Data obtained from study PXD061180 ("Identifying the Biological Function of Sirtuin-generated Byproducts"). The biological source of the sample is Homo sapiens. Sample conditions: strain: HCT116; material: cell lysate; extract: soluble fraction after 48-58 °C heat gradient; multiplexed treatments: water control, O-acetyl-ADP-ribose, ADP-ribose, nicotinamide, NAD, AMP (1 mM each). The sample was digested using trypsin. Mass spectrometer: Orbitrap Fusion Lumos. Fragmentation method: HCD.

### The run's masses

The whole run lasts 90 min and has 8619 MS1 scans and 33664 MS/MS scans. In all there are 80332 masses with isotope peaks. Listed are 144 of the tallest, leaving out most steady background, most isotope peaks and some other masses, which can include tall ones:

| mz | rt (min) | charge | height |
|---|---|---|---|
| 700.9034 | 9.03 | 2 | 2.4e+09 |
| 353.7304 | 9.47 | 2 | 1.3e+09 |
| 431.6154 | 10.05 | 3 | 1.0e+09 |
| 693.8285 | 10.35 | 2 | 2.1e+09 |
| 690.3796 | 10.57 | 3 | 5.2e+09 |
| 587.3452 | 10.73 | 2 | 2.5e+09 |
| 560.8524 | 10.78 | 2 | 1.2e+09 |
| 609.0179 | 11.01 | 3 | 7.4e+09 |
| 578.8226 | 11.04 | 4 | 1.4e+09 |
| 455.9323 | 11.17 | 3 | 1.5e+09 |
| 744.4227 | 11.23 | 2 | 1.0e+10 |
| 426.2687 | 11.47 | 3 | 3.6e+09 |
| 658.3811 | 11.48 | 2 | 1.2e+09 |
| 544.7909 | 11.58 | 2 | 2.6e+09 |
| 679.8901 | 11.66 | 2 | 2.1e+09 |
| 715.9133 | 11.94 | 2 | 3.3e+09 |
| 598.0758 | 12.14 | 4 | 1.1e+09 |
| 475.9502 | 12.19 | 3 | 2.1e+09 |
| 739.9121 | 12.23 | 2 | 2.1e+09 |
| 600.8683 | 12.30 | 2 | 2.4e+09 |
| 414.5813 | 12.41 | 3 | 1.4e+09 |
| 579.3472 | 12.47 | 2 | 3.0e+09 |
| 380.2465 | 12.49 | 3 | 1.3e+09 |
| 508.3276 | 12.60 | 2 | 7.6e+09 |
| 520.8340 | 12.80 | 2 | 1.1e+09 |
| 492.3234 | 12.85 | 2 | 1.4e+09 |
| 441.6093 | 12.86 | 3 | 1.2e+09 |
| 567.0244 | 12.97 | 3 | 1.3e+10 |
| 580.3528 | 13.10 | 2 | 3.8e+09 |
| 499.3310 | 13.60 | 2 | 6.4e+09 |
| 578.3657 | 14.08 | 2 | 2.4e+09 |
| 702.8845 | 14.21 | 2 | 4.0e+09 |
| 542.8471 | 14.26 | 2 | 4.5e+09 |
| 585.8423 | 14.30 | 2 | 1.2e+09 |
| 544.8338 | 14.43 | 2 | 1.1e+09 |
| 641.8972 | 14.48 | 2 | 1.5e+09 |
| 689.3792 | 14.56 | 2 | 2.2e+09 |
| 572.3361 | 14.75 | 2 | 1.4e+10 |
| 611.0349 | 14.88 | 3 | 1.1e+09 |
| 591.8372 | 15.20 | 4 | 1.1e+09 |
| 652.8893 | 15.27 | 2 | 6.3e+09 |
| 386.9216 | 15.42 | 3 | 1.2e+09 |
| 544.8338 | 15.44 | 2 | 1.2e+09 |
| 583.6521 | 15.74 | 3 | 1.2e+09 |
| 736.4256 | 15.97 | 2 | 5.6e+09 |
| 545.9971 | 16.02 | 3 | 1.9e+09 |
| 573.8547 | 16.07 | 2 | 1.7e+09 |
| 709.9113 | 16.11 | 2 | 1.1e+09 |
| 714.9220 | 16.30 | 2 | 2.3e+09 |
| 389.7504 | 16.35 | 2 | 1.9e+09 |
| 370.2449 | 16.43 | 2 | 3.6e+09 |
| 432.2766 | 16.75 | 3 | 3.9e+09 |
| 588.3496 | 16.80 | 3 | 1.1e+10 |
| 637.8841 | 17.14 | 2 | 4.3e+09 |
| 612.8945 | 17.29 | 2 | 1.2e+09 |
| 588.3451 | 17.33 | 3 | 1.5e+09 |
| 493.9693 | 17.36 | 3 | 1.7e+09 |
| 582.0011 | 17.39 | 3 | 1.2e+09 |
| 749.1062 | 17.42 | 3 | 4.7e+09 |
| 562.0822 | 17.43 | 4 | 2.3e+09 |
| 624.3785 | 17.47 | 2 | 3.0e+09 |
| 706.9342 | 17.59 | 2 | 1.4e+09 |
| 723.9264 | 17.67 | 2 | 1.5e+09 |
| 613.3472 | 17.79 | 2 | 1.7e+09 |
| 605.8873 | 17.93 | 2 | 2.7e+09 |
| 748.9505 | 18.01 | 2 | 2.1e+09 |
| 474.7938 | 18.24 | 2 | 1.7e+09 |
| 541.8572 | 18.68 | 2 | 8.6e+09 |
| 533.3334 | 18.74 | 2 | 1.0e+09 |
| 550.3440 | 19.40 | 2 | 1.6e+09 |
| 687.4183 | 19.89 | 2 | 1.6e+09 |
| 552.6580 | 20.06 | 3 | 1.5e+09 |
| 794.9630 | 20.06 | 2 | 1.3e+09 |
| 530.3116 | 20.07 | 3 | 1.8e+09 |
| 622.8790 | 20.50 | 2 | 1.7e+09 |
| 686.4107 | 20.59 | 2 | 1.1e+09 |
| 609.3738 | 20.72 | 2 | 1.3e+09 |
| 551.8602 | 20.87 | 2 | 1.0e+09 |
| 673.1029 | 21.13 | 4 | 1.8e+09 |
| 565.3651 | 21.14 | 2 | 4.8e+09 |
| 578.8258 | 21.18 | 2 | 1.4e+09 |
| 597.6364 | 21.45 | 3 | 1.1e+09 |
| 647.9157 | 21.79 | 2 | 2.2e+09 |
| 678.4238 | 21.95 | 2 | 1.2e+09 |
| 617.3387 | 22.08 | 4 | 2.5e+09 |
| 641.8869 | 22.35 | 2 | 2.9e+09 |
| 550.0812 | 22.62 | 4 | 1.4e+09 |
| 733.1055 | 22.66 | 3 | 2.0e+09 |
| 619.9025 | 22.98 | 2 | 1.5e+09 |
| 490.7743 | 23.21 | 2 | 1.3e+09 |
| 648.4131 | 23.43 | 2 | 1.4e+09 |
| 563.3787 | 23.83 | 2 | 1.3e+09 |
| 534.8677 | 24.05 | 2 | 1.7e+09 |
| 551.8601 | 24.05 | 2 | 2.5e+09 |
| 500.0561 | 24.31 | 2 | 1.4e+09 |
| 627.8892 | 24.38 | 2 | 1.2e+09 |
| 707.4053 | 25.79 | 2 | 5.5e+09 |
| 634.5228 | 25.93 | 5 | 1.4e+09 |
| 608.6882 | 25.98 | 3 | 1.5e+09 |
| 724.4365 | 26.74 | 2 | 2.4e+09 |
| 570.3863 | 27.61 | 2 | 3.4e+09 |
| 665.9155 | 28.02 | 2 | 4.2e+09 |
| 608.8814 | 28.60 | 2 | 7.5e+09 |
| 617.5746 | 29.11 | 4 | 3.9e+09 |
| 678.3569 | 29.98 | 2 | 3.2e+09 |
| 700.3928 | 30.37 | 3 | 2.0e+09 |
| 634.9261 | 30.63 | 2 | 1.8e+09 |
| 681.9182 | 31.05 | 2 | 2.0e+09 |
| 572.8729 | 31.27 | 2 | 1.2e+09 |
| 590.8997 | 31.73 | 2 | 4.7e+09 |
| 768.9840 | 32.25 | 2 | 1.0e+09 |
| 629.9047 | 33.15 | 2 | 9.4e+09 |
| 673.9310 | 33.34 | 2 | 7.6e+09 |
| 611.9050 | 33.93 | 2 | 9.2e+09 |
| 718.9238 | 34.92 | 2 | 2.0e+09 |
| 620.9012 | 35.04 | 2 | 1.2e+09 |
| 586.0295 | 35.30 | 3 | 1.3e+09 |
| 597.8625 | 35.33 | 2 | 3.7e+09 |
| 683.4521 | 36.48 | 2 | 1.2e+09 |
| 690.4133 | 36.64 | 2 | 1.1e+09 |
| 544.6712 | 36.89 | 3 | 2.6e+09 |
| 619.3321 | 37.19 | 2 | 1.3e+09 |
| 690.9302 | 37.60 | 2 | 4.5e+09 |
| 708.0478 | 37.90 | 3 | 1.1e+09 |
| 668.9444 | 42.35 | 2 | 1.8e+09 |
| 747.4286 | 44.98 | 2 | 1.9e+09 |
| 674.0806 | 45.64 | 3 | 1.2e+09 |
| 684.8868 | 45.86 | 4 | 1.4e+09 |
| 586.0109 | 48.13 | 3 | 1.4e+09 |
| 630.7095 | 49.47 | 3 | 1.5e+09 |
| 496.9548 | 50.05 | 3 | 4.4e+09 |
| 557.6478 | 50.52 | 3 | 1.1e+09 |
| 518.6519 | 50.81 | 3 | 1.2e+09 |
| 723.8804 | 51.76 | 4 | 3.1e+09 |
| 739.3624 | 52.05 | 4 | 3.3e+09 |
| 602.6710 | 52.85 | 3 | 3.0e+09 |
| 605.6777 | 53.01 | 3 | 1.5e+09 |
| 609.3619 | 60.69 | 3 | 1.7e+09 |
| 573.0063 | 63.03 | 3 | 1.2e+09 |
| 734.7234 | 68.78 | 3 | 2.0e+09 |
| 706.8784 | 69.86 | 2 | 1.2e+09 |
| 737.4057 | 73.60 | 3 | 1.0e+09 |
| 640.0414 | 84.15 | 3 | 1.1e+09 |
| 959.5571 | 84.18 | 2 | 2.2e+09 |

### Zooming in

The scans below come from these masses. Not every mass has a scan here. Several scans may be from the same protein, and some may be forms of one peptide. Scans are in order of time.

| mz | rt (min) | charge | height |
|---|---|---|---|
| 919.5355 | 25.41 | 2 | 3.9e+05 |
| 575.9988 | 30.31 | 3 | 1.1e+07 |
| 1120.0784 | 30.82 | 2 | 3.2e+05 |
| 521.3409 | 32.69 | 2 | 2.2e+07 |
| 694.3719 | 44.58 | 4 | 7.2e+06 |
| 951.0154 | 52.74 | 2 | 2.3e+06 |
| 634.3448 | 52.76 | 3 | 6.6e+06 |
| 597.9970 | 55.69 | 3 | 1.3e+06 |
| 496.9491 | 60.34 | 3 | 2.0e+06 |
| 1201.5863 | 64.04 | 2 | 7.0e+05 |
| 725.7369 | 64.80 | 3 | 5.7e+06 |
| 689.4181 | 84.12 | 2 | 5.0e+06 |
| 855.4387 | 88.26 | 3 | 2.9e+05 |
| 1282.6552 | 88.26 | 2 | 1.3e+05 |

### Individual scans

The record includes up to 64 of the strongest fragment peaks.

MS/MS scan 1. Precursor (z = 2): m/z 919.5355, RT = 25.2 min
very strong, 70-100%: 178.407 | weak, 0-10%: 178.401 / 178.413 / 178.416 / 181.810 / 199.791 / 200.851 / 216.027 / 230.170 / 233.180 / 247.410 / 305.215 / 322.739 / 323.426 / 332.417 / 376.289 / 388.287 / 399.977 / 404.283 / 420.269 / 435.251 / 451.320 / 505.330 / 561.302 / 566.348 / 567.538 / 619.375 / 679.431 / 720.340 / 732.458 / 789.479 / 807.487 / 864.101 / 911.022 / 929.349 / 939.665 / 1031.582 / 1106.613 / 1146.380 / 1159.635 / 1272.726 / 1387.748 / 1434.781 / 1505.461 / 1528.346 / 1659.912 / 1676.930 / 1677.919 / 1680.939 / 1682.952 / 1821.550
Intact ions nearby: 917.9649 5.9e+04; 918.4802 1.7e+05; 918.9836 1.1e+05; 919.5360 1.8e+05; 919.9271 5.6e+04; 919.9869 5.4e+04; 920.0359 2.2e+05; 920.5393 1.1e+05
Best candidate: (+304.21)-VTNIGNQQIDK(+304.21)
Estimated confidence: 99%
Not ruled out: none
Annotated peaks: y1 (451.320), b4 (732.458), y7 (1106.613), b1 (404.283), prec-NH3++ (911.022), b3 (619.375), y2 (566.348), y10 (1434.781), intact tag (305.215), b8 (1159.635), b10 (1387.748), b2 (505.330), y3 (679.431), b5 (789.479), a1 (376.289), b9 (1272.726), b7 (1031.582), y4 (807.487)

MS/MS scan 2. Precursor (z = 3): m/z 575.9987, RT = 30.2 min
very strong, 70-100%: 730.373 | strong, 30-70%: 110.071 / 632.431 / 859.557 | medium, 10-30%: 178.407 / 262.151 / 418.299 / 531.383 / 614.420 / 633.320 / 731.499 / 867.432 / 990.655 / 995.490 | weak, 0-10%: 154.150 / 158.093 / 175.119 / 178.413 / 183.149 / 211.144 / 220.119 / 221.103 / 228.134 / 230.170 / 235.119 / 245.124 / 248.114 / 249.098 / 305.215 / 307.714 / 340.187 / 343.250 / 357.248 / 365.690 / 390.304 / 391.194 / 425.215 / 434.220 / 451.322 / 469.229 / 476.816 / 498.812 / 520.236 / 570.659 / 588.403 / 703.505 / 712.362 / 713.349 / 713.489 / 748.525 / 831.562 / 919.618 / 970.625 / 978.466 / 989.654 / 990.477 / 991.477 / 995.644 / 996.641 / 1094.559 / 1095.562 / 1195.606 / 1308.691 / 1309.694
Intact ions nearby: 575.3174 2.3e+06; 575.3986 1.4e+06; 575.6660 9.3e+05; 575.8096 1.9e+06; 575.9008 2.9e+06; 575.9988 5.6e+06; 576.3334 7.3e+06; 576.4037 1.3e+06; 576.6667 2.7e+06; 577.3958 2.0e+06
Best candidate: (+304.21)-LLTVQHPLEESR
Estimated confidence: 99%
Not ruled out: none
Annotated peaks: y6 (730.373), immonium H (110.071), b3 (632.431), b5 (859.557), b4 (731.499), y2 (262.151), y7 (867.432), b2 (531.383), b1 (418.299), b3-H2O (614.420), y5 (633.320), y8 (995.490), y6++ (365.690), b4-H2O (713.489), y4 (520.236), y1 (175.119), y3 (391.194), internal PL-CO (183.149), a5 (831.562), y7++ (434.220), y6-NH3 (713.349), y10 (1195.606), y7-H2O++ (425.215), y11 13C (1309.694), b6++ (498.812), y11 (1308.691), internal PLE (340.187), y6-H2O (712.362), y8-NH3 (978.466), y9 13C (1095.562), y9 (1094.559), internal PL (211.144), a4 (703.505), a1 (390.304), internal VQ (228.134), intact tag (305.215), internal HP (235.119), internal PLEE (469.229), y1-NH3 (158.093), y2-NH3 (245.124)

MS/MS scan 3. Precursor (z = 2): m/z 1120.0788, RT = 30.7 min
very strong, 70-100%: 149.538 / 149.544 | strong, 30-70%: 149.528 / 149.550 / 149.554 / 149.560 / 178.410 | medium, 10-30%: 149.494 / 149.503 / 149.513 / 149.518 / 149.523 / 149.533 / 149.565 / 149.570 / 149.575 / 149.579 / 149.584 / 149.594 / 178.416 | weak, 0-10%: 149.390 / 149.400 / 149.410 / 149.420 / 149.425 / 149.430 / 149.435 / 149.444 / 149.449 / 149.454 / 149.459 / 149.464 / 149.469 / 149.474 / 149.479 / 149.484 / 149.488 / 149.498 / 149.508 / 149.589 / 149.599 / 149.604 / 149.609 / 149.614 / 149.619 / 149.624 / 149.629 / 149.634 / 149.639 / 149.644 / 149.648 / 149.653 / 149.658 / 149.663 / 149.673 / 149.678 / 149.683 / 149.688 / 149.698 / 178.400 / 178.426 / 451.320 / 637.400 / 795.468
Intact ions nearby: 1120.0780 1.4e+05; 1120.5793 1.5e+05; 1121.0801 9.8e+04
Best candidate: (+304.21)-SYSASNNSTIDSAWK(+304.21)
Estimated confidence: 45%
Not ruled out: something unlisted (55%)
Annotated peaks: y1 (451.320), y2 (637.400), y4 (795.468)

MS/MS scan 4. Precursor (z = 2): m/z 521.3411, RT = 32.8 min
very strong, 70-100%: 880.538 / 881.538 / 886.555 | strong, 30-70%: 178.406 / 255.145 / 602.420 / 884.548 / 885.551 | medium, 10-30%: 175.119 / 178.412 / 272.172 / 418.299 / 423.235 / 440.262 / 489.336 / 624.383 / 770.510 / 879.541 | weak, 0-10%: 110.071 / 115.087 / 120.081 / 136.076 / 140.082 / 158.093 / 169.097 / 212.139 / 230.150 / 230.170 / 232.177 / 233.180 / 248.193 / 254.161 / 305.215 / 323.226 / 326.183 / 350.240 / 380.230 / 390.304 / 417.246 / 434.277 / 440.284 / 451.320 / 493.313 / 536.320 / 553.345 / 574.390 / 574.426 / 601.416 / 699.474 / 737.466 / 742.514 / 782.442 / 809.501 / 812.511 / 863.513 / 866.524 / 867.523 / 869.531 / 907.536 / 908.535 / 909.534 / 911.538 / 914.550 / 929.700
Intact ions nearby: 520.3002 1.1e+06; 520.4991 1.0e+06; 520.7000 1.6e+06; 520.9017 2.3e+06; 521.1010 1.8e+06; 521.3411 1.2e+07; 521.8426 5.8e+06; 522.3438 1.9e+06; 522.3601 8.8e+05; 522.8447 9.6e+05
Best candidate: (+304.21)-IALPAPR
Estimated confidence: 99%
Not ruled out: none
Annotated peaks: b3 (602.420), y2-NH3 (255.145), b2 (489.336), b5 (770.510), y6 (624.383), b1 (418.299), y4 (440.262), y4-NH3 (423.235), y2 (272.172), y1 (175.119), intact tag (305.215), a1 (390.304), y5 (553.345), a5 (742.514), y1-NH3 (158.093), b4 (699.474), y3-NH3 (326.183), a3 (574.426), y5-NH3 (536.320), y2-H2O (254.161)

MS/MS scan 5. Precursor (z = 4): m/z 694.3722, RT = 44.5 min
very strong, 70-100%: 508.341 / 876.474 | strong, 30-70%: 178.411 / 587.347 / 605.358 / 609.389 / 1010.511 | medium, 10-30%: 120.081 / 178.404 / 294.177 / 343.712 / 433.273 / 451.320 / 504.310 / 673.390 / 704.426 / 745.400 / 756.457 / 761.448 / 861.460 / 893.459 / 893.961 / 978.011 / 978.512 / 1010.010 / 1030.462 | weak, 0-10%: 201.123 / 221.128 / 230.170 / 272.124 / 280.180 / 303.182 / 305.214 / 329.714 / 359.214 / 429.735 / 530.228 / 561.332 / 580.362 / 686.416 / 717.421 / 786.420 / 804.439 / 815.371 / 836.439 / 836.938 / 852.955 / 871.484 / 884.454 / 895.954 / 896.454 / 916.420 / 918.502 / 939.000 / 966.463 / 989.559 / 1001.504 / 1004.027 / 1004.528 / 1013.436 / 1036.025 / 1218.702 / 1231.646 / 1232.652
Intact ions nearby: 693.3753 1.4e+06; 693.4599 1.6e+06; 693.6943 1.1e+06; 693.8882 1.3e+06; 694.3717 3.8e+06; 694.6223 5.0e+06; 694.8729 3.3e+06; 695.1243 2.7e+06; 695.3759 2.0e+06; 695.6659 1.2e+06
Best candidate: (+304.21)-QATVGDINTERPGM(+15.99)LDFTGK(+304.21)
Estimated confidence: 99%
Not ruled out: none
Annotated peaks: y2 (508.341), b6 (876.474), b3 (605.358), y3 (609.389), b16++ 13C (1010.511), b3-H2O (587.347), immonium F (120.081), y1 (451.320), b2 (504.310), b1 (433.273), y13++ 13C (893.961), b16++ (1010.010), y4 (756.457), b4 (704.426), y13++ (893.459), y13-CH4SO++ (861.460), b11++ (745.400), b5 (761.448), internal VGD (272.124), intact tag (305.214), b7 (989.559), y12++ 13C (836.938), y13-H2O++ (884.454), b14++ 13C (896.454), internal TV (201.123), y12++ (836.439), y16++ (1036.025), y16-CH4SO++ 13C (1004.528), y12-CH4SO++ (804.439), b14++ (895.954), y5 (871.484), y16-CH4SO++ (1004.027), internal PGM(+15.99)LD (530.228), b16-NH3++ (1001.504), b4-H2O (686.416)

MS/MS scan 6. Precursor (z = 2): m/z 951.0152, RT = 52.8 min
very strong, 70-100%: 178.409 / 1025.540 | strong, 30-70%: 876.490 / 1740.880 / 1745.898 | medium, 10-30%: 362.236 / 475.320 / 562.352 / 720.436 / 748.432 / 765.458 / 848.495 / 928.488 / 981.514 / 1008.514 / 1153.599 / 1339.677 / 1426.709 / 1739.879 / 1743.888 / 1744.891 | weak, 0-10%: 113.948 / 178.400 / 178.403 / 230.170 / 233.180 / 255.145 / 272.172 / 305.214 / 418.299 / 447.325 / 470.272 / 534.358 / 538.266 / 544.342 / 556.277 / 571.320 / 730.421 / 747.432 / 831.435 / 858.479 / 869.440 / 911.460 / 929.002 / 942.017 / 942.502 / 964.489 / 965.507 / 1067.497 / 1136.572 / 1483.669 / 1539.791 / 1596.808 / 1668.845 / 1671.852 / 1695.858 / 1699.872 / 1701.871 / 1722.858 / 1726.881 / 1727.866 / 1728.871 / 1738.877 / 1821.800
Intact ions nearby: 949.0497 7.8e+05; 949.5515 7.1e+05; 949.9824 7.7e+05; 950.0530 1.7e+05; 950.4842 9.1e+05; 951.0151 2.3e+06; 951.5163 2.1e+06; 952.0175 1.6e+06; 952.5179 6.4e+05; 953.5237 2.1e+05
Best candidate: (+304.21)-GLSWQPPPYTPTPR
Estimated confidence: 99%
Not ruled out: none
Annotated peaks: y9 (1025.540), b5 (876.490), b3 (562.352), y8 (928.488), b4 (748.432), y12 (1426.709), y10 (1153.599), y11 (1339.677), b1 (362.236), b2 (475.320), y9-NH3 (1008.514), a5 (848.495), a4 (720.436), y4 (470.272), y7 (831.435), y2-NH3 (255.145), a2 (447.325), prec-NH3++ (942.502), y13 (1539.791), y10-NH3 (1136.572), intact tag (305.214), y5 (571.320), b4-H2O (730.421), y2 (272.172), y8-NH3 (911.460), prec-H2O++ (942.017), b5-H2O (858.479), internal PPPYT (556.277), b3-H2O (544.342), a3 (534.358)

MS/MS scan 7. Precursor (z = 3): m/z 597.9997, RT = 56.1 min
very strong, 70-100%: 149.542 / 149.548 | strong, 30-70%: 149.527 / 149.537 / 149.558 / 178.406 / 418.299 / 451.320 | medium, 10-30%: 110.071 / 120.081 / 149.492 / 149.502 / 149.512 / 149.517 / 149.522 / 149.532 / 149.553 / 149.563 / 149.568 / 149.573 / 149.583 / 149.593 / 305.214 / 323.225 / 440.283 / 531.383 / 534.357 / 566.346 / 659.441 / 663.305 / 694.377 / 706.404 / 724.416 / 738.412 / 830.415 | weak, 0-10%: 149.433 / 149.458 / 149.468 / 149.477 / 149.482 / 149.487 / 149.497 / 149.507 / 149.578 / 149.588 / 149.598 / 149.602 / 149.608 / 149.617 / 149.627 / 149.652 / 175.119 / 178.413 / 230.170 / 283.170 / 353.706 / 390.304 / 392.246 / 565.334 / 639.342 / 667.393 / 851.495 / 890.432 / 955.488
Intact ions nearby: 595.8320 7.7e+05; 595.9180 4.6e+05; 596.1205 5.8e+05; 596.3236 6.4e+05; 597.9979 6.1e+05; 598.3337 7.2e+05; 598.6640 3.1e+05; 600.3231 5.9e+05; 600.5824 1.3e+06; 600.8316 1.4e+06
Best candidate: (+304.21)-LM(+15.99)EFNLGTDK(+304.21)
Estimated confidence: 99%
Not ruled out: none
Annotated peaks: b1 (418.299), y1 (451.320), immonium F (120.081), b3 (694.377), y4 (724.416), intact tag (305.214), y4-H2O (706.404), y2 (566.346), b5 (955.488), a1 (390.304), b2 (565.334), y3 (667.393), y4-H2O++ (353.706)

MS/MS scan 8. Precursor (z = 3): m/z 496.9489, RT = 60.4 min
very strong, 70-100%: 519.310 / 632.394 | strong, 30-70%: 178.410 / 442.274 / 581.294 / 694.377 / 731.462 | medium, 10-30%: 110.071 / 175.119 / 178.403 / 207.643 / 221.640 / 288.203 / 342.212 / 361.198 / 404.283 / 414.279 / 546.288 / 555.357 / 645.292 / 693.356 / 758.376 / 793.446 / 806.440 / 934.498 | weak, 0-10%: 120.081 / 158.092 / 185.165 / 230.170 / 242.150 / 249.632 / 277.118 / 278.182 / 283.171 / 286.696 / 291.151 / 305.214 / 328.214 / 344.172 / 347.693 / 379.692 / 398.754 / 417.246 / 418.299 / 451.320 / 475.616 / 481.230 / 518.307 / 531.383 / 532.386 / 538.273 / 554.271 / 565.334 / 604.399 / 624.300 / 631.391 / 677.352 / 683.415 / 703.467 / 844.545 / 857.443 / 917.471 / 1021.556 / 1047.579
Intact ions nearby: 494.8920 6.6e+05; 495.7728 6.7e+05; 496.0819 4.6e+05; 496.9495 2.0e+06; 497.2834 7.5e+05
Best candidate: (+304.21)-VDLVLM(+15.99)HWR
Estimated confidence: 99%
Not ruled out: none
Annotated peaks: b2 (519.310), b3 (632.394), y5-CH4SO (694.377), y4-CH4SO (581.294), b4 (731.462), y1 (175.119), y5 (758.376), y2 (361.198), y4 (645.292), immonium H (110.071), b1 (404.283), y6-CH4SO (793.446), intact tag (305.214), y3++ (249.632), a3 (604.399), y5-CH4SO++ (347.693), a4 (703.467), b5 (844.545), y8-CH4SO (1021.556), y5++ (379.692), y3-NH3 (481.230), y2-NH3 (344.172), y1-NH3 (158.092), prec-CH4SO+++ (475.616), y6 (857.443)

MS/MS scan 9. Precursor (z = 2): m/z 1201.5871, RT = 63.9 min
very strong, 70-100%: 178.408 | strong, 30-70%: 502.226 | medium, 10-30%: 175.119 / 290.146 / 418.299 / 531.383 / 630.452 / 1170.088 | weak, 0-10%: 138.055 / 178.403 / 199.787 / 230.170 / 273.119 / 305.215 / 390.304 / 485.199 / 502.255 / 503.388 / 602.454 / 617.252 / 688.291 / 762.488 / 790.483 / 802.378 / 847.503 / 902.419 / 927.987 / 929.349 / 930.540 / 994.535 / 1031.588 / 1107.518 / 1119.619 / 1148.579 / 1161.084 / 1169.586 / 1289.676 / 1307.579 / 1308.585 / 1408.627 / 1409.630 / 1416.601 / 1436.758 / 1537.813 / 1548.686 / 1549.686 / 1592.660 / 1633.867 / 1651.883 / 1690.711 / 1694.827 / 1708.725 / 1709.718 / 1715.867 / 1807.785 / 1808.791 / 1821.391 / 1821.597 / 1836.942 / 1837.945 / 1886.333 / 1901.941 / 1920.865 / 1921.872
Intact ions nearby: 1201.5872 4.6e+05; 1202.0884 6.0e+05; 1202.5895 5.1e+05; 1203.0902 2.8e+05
Best candidate: (+304.21)-LIVC(+57.02)GM(+15.99)TSNGFTIADPDDR
Estimated confidence: 99%
Not ruled out: none
Annotated peaks: y4 (502.226), y2 (290.146), b1 (418.299), b2 (531.383), y1 (175.119), b3 (630.452), a1 (390.304), b15-CH4SO 13C (1837.945), y16-CH4SO 13C (1709.718), prec-CH4SO++ (1169.586), b4 (790.483), intact tag (305.215), y4-NH3 (485.199), b5 (847.503), y18-CH4SO 13C (1921.872), y16-CH4SO (1708.725), y13 13C (1409.630), b15-CH4SO (1836.942), y12 (1307.579), b6-CH4SO (930.540), y18-CH4SO (1920.865), y6 (688.291), y13 (1408.627), a2 (503.388), y5 (617.252), y15-CH4SO 13C (1549.686), y8 (902.419), b7-CH4SO (1031.588), b11-CH4SO (1436.758), y17-CH4SO (1807.785), y2-NH3 (273.119), a3 (602.454), y15-CH4SO (1548.686), b10-CH4SO (1289.676), b6 (994.535), a4 (762.488)

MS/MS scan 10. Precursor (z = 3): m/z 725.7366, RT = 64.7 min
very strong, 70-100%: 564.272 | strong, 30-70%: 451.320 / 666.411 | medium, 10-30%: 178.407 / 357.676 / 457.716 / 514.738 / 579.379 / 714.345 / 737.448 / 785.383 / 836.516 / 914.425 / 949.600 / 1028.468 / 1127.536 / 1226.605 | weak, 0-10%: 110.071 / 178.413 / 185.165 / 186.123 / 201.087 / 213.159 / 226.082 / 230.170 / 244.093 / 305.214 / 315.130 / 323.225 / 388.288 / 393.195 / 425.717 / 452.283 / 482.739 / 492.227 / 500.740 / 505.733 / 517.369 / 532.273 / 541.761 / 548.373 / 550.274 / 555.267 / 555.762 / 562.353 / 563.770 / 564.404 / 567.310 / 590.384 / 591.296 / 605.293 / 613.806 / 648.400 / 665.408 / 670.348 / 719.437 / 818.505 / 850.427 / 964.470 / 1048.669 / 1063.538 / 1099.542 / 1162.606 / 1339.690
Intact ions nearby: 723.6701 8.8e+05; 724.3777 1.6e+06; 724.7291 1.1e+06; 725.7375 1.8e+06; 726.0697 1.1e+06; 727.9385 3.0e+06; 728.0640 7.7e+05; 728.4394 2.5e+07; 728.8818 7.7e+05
Best candidate: (+304.21)-FDM(+15.99)AENVVIVASQK(+304.21)
Estimated confidence: 99%
Not ruled out: none
Annotated peaks: y1 (451.320), y3 (666.411), y4 (737.448), b6 (1028.468), b7 (1127.536), y5 (836.516), b4 (785.383), b5 (914.425), b8 (1226.605), b3 (714.345), y2 (579.379), y6 (949.600), y2-NH3 (562.353), b2 (567.310), internal VI-CO (185.165), internal VI (213.159), y7 (1048.669), intact tag (305.214), b7-CH4SO (1063.538), internal EN (244.093), b6-CH4SO (964.470), b8-CH4SO (1162.606), internal AEN (315.130), y4-H2O (719.437), internal EN-H2O (226.082), b9 (1339.690), y3-H2O (648.400), b1 (452.283), internal AE (201.087), a7 (1099.542), b5-CH4SO (850.427), y5-H2O (818.505)

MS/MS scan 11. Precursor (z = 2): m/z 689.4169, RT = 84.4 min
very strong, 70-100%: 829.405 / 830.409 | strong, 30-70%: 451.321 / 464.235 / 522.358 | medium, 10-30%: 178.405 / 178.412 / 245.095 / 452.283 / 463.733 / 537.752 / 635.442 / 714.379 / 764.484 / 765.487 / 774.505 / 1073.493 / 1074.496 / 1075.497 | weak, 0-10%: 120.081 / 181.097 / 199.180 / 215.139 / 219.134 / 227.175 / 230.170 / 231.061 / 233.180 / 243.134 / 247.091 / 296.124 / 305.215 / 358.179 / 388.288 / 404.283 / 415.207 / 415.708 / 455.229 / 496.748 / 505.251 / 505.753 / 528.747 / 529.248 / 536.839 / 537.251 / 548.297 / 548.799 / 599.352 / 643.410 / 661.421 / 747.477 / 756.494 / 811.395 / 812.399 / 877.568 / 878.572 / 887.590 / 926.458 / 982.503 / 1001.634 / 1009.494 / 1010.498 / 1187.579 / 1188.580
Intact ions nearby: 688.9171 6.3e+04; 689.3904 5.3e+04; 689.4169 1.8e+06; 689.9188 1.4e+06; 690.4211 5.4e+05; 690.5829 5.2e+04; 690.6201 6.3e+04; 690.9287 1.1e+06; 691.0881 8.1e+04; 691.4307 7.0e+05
Best candidate: (+304.21)-VLGSILNASTV
Estimated confidence: 85%
Not ruled out: something unlisted (15%)
Annotated peaks: b5 (774.505), b4 (661.421), b6 (887.590), intact tag (305.215), b4-H2O (643.410), b1 (404.283), b5-H2O (756.494), y2 (219.134), b7 (1001.634)

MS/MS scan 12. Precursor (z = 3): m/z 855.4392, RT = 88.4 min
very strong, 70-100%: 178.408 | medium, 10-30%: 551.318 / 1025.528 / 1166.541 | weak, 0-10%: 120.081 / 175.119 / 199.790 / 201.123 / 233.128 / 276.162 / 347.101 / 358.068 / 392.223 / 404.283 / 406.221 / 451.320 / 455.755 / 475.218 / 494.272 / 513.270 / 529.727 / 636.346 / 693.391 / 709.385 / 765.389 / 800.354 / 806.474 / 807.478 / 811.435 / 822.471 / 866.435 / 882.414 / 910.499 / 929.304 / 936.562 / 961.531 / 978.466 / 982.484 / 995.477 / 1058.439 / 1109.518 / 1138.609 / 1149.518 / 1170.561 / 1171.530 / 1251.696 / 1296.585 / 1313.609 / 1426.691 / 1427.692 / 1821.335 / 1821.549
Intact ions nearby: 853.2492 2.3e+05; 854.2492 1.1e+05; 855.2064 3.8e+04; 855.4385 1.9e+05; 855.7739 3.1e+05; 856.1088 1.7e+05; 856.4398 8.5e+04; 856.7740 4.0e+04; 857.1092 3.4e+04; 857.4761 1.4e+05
Best candidate: (+304.21)-VM(+15.99)PYVDILFGNETEAATFAR
Estimated confidence: 99%
Not ruled out: none
Annotated peaks: b2 (551.318), b6 (1025.528), y11 (1166.541), y12 (1313.609), internal PYVD (475.218), b7 (1138.609), b6-CH4SO (961.531), b1 (404.283), y8 (866.435), y6 (636.346), y13 13C (1427.692), immonium F (120.081), y13 (1426.691), y12-NH3 (1296.585), b4 (811.435), y1 (175.119), b5 (910.499), y11-NH3 (1149.518), y9 (995.477), y4 (494.272), y10 (1109.518), y7 (765.389), b8 (1251.696)

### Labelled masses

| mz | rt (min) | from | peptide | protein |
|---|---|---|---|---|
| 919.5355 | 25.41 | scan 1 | (+304.21)-VTNIGNQQIDK(+304.21) | SCYL2 |
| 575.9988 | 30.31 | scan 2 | (+304.21)-LLTVQHPLEESR | SCYL2 |
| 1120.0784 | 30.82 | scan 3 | (+304.21)-SYSASNNSTIDSAWK(+304.21) (only a guess) | HUWE1, if the peptide is right |
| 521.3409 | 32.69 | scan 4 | (+304.21)-IALPAPR | HUWE1 |
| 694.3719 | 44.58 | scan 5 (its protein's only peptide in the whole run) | (+304.21)-QATVGDINTERPGM(+15.99)LDFTGK(+304.21) | DBI (rests on one peptide) |
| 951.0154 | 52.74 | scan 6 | (+304.21)-GLSWQPPPYTPTPR | HUWE1 |
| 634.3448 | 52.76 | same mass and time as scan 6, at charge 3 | (+304.21)-GLSWQPPPYTPTPR | HUWE1 |
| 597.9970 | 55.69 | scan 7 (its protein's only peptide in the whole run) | (+304.21)-LM(+15.99)EFNLGTDK(+304.21) | EXOC5 (rests on one peptide) |
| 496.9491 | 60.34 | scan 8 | (+304.21)-VDLVLM(+15.99)HWR | DNAJC13 |
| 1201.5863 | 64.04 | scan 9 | (+304.21)-LIVC(+57.02)GM(+15.99)TSNGFTIADPDDR | RO60 |
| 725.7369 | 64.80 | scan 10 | (+304.21)-FDM(+15.99)AENVVIVASQK(+304.21) | HUWE1 |
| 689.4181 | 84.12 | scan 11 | (+304.21)-VLGSILNASTV | RO60 |
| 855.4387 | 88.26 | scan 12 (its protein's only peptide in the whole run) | (+304.21)-VM(+15.99)PYVDILFGNETEAATFAR | ADK (rests on one peptide) |
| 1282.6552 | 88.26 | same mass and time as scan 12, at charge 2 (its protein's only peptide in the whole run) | (+304.21)-VM(+15.99)PYVDILFGNETEAATFAR | ADK (rests on one peptide) |

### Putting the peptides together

- Scans 1 and 2: 2 peptides of SCY1-like protein 2 (SCYL2, Q6P3W7). These scans cover residues 101-112 and 637-647 of its 929 residues.
- Scans 4, 6 and 10: 3 peptides of E3 ubiquitin-protein ligase HUWE1 (HUWE1, Q7Z6Z7). These scans cover residues 1112-1125, 1895-1901 and 3684-3697 of its 4374 residues. Scan 3 may belong here too.
- Scans 9 and 11: 2 peptides of RNA-binding protein RO60 (RO60, P10155). These scans cover residues 385-395 and 496-514 of its 538 residues.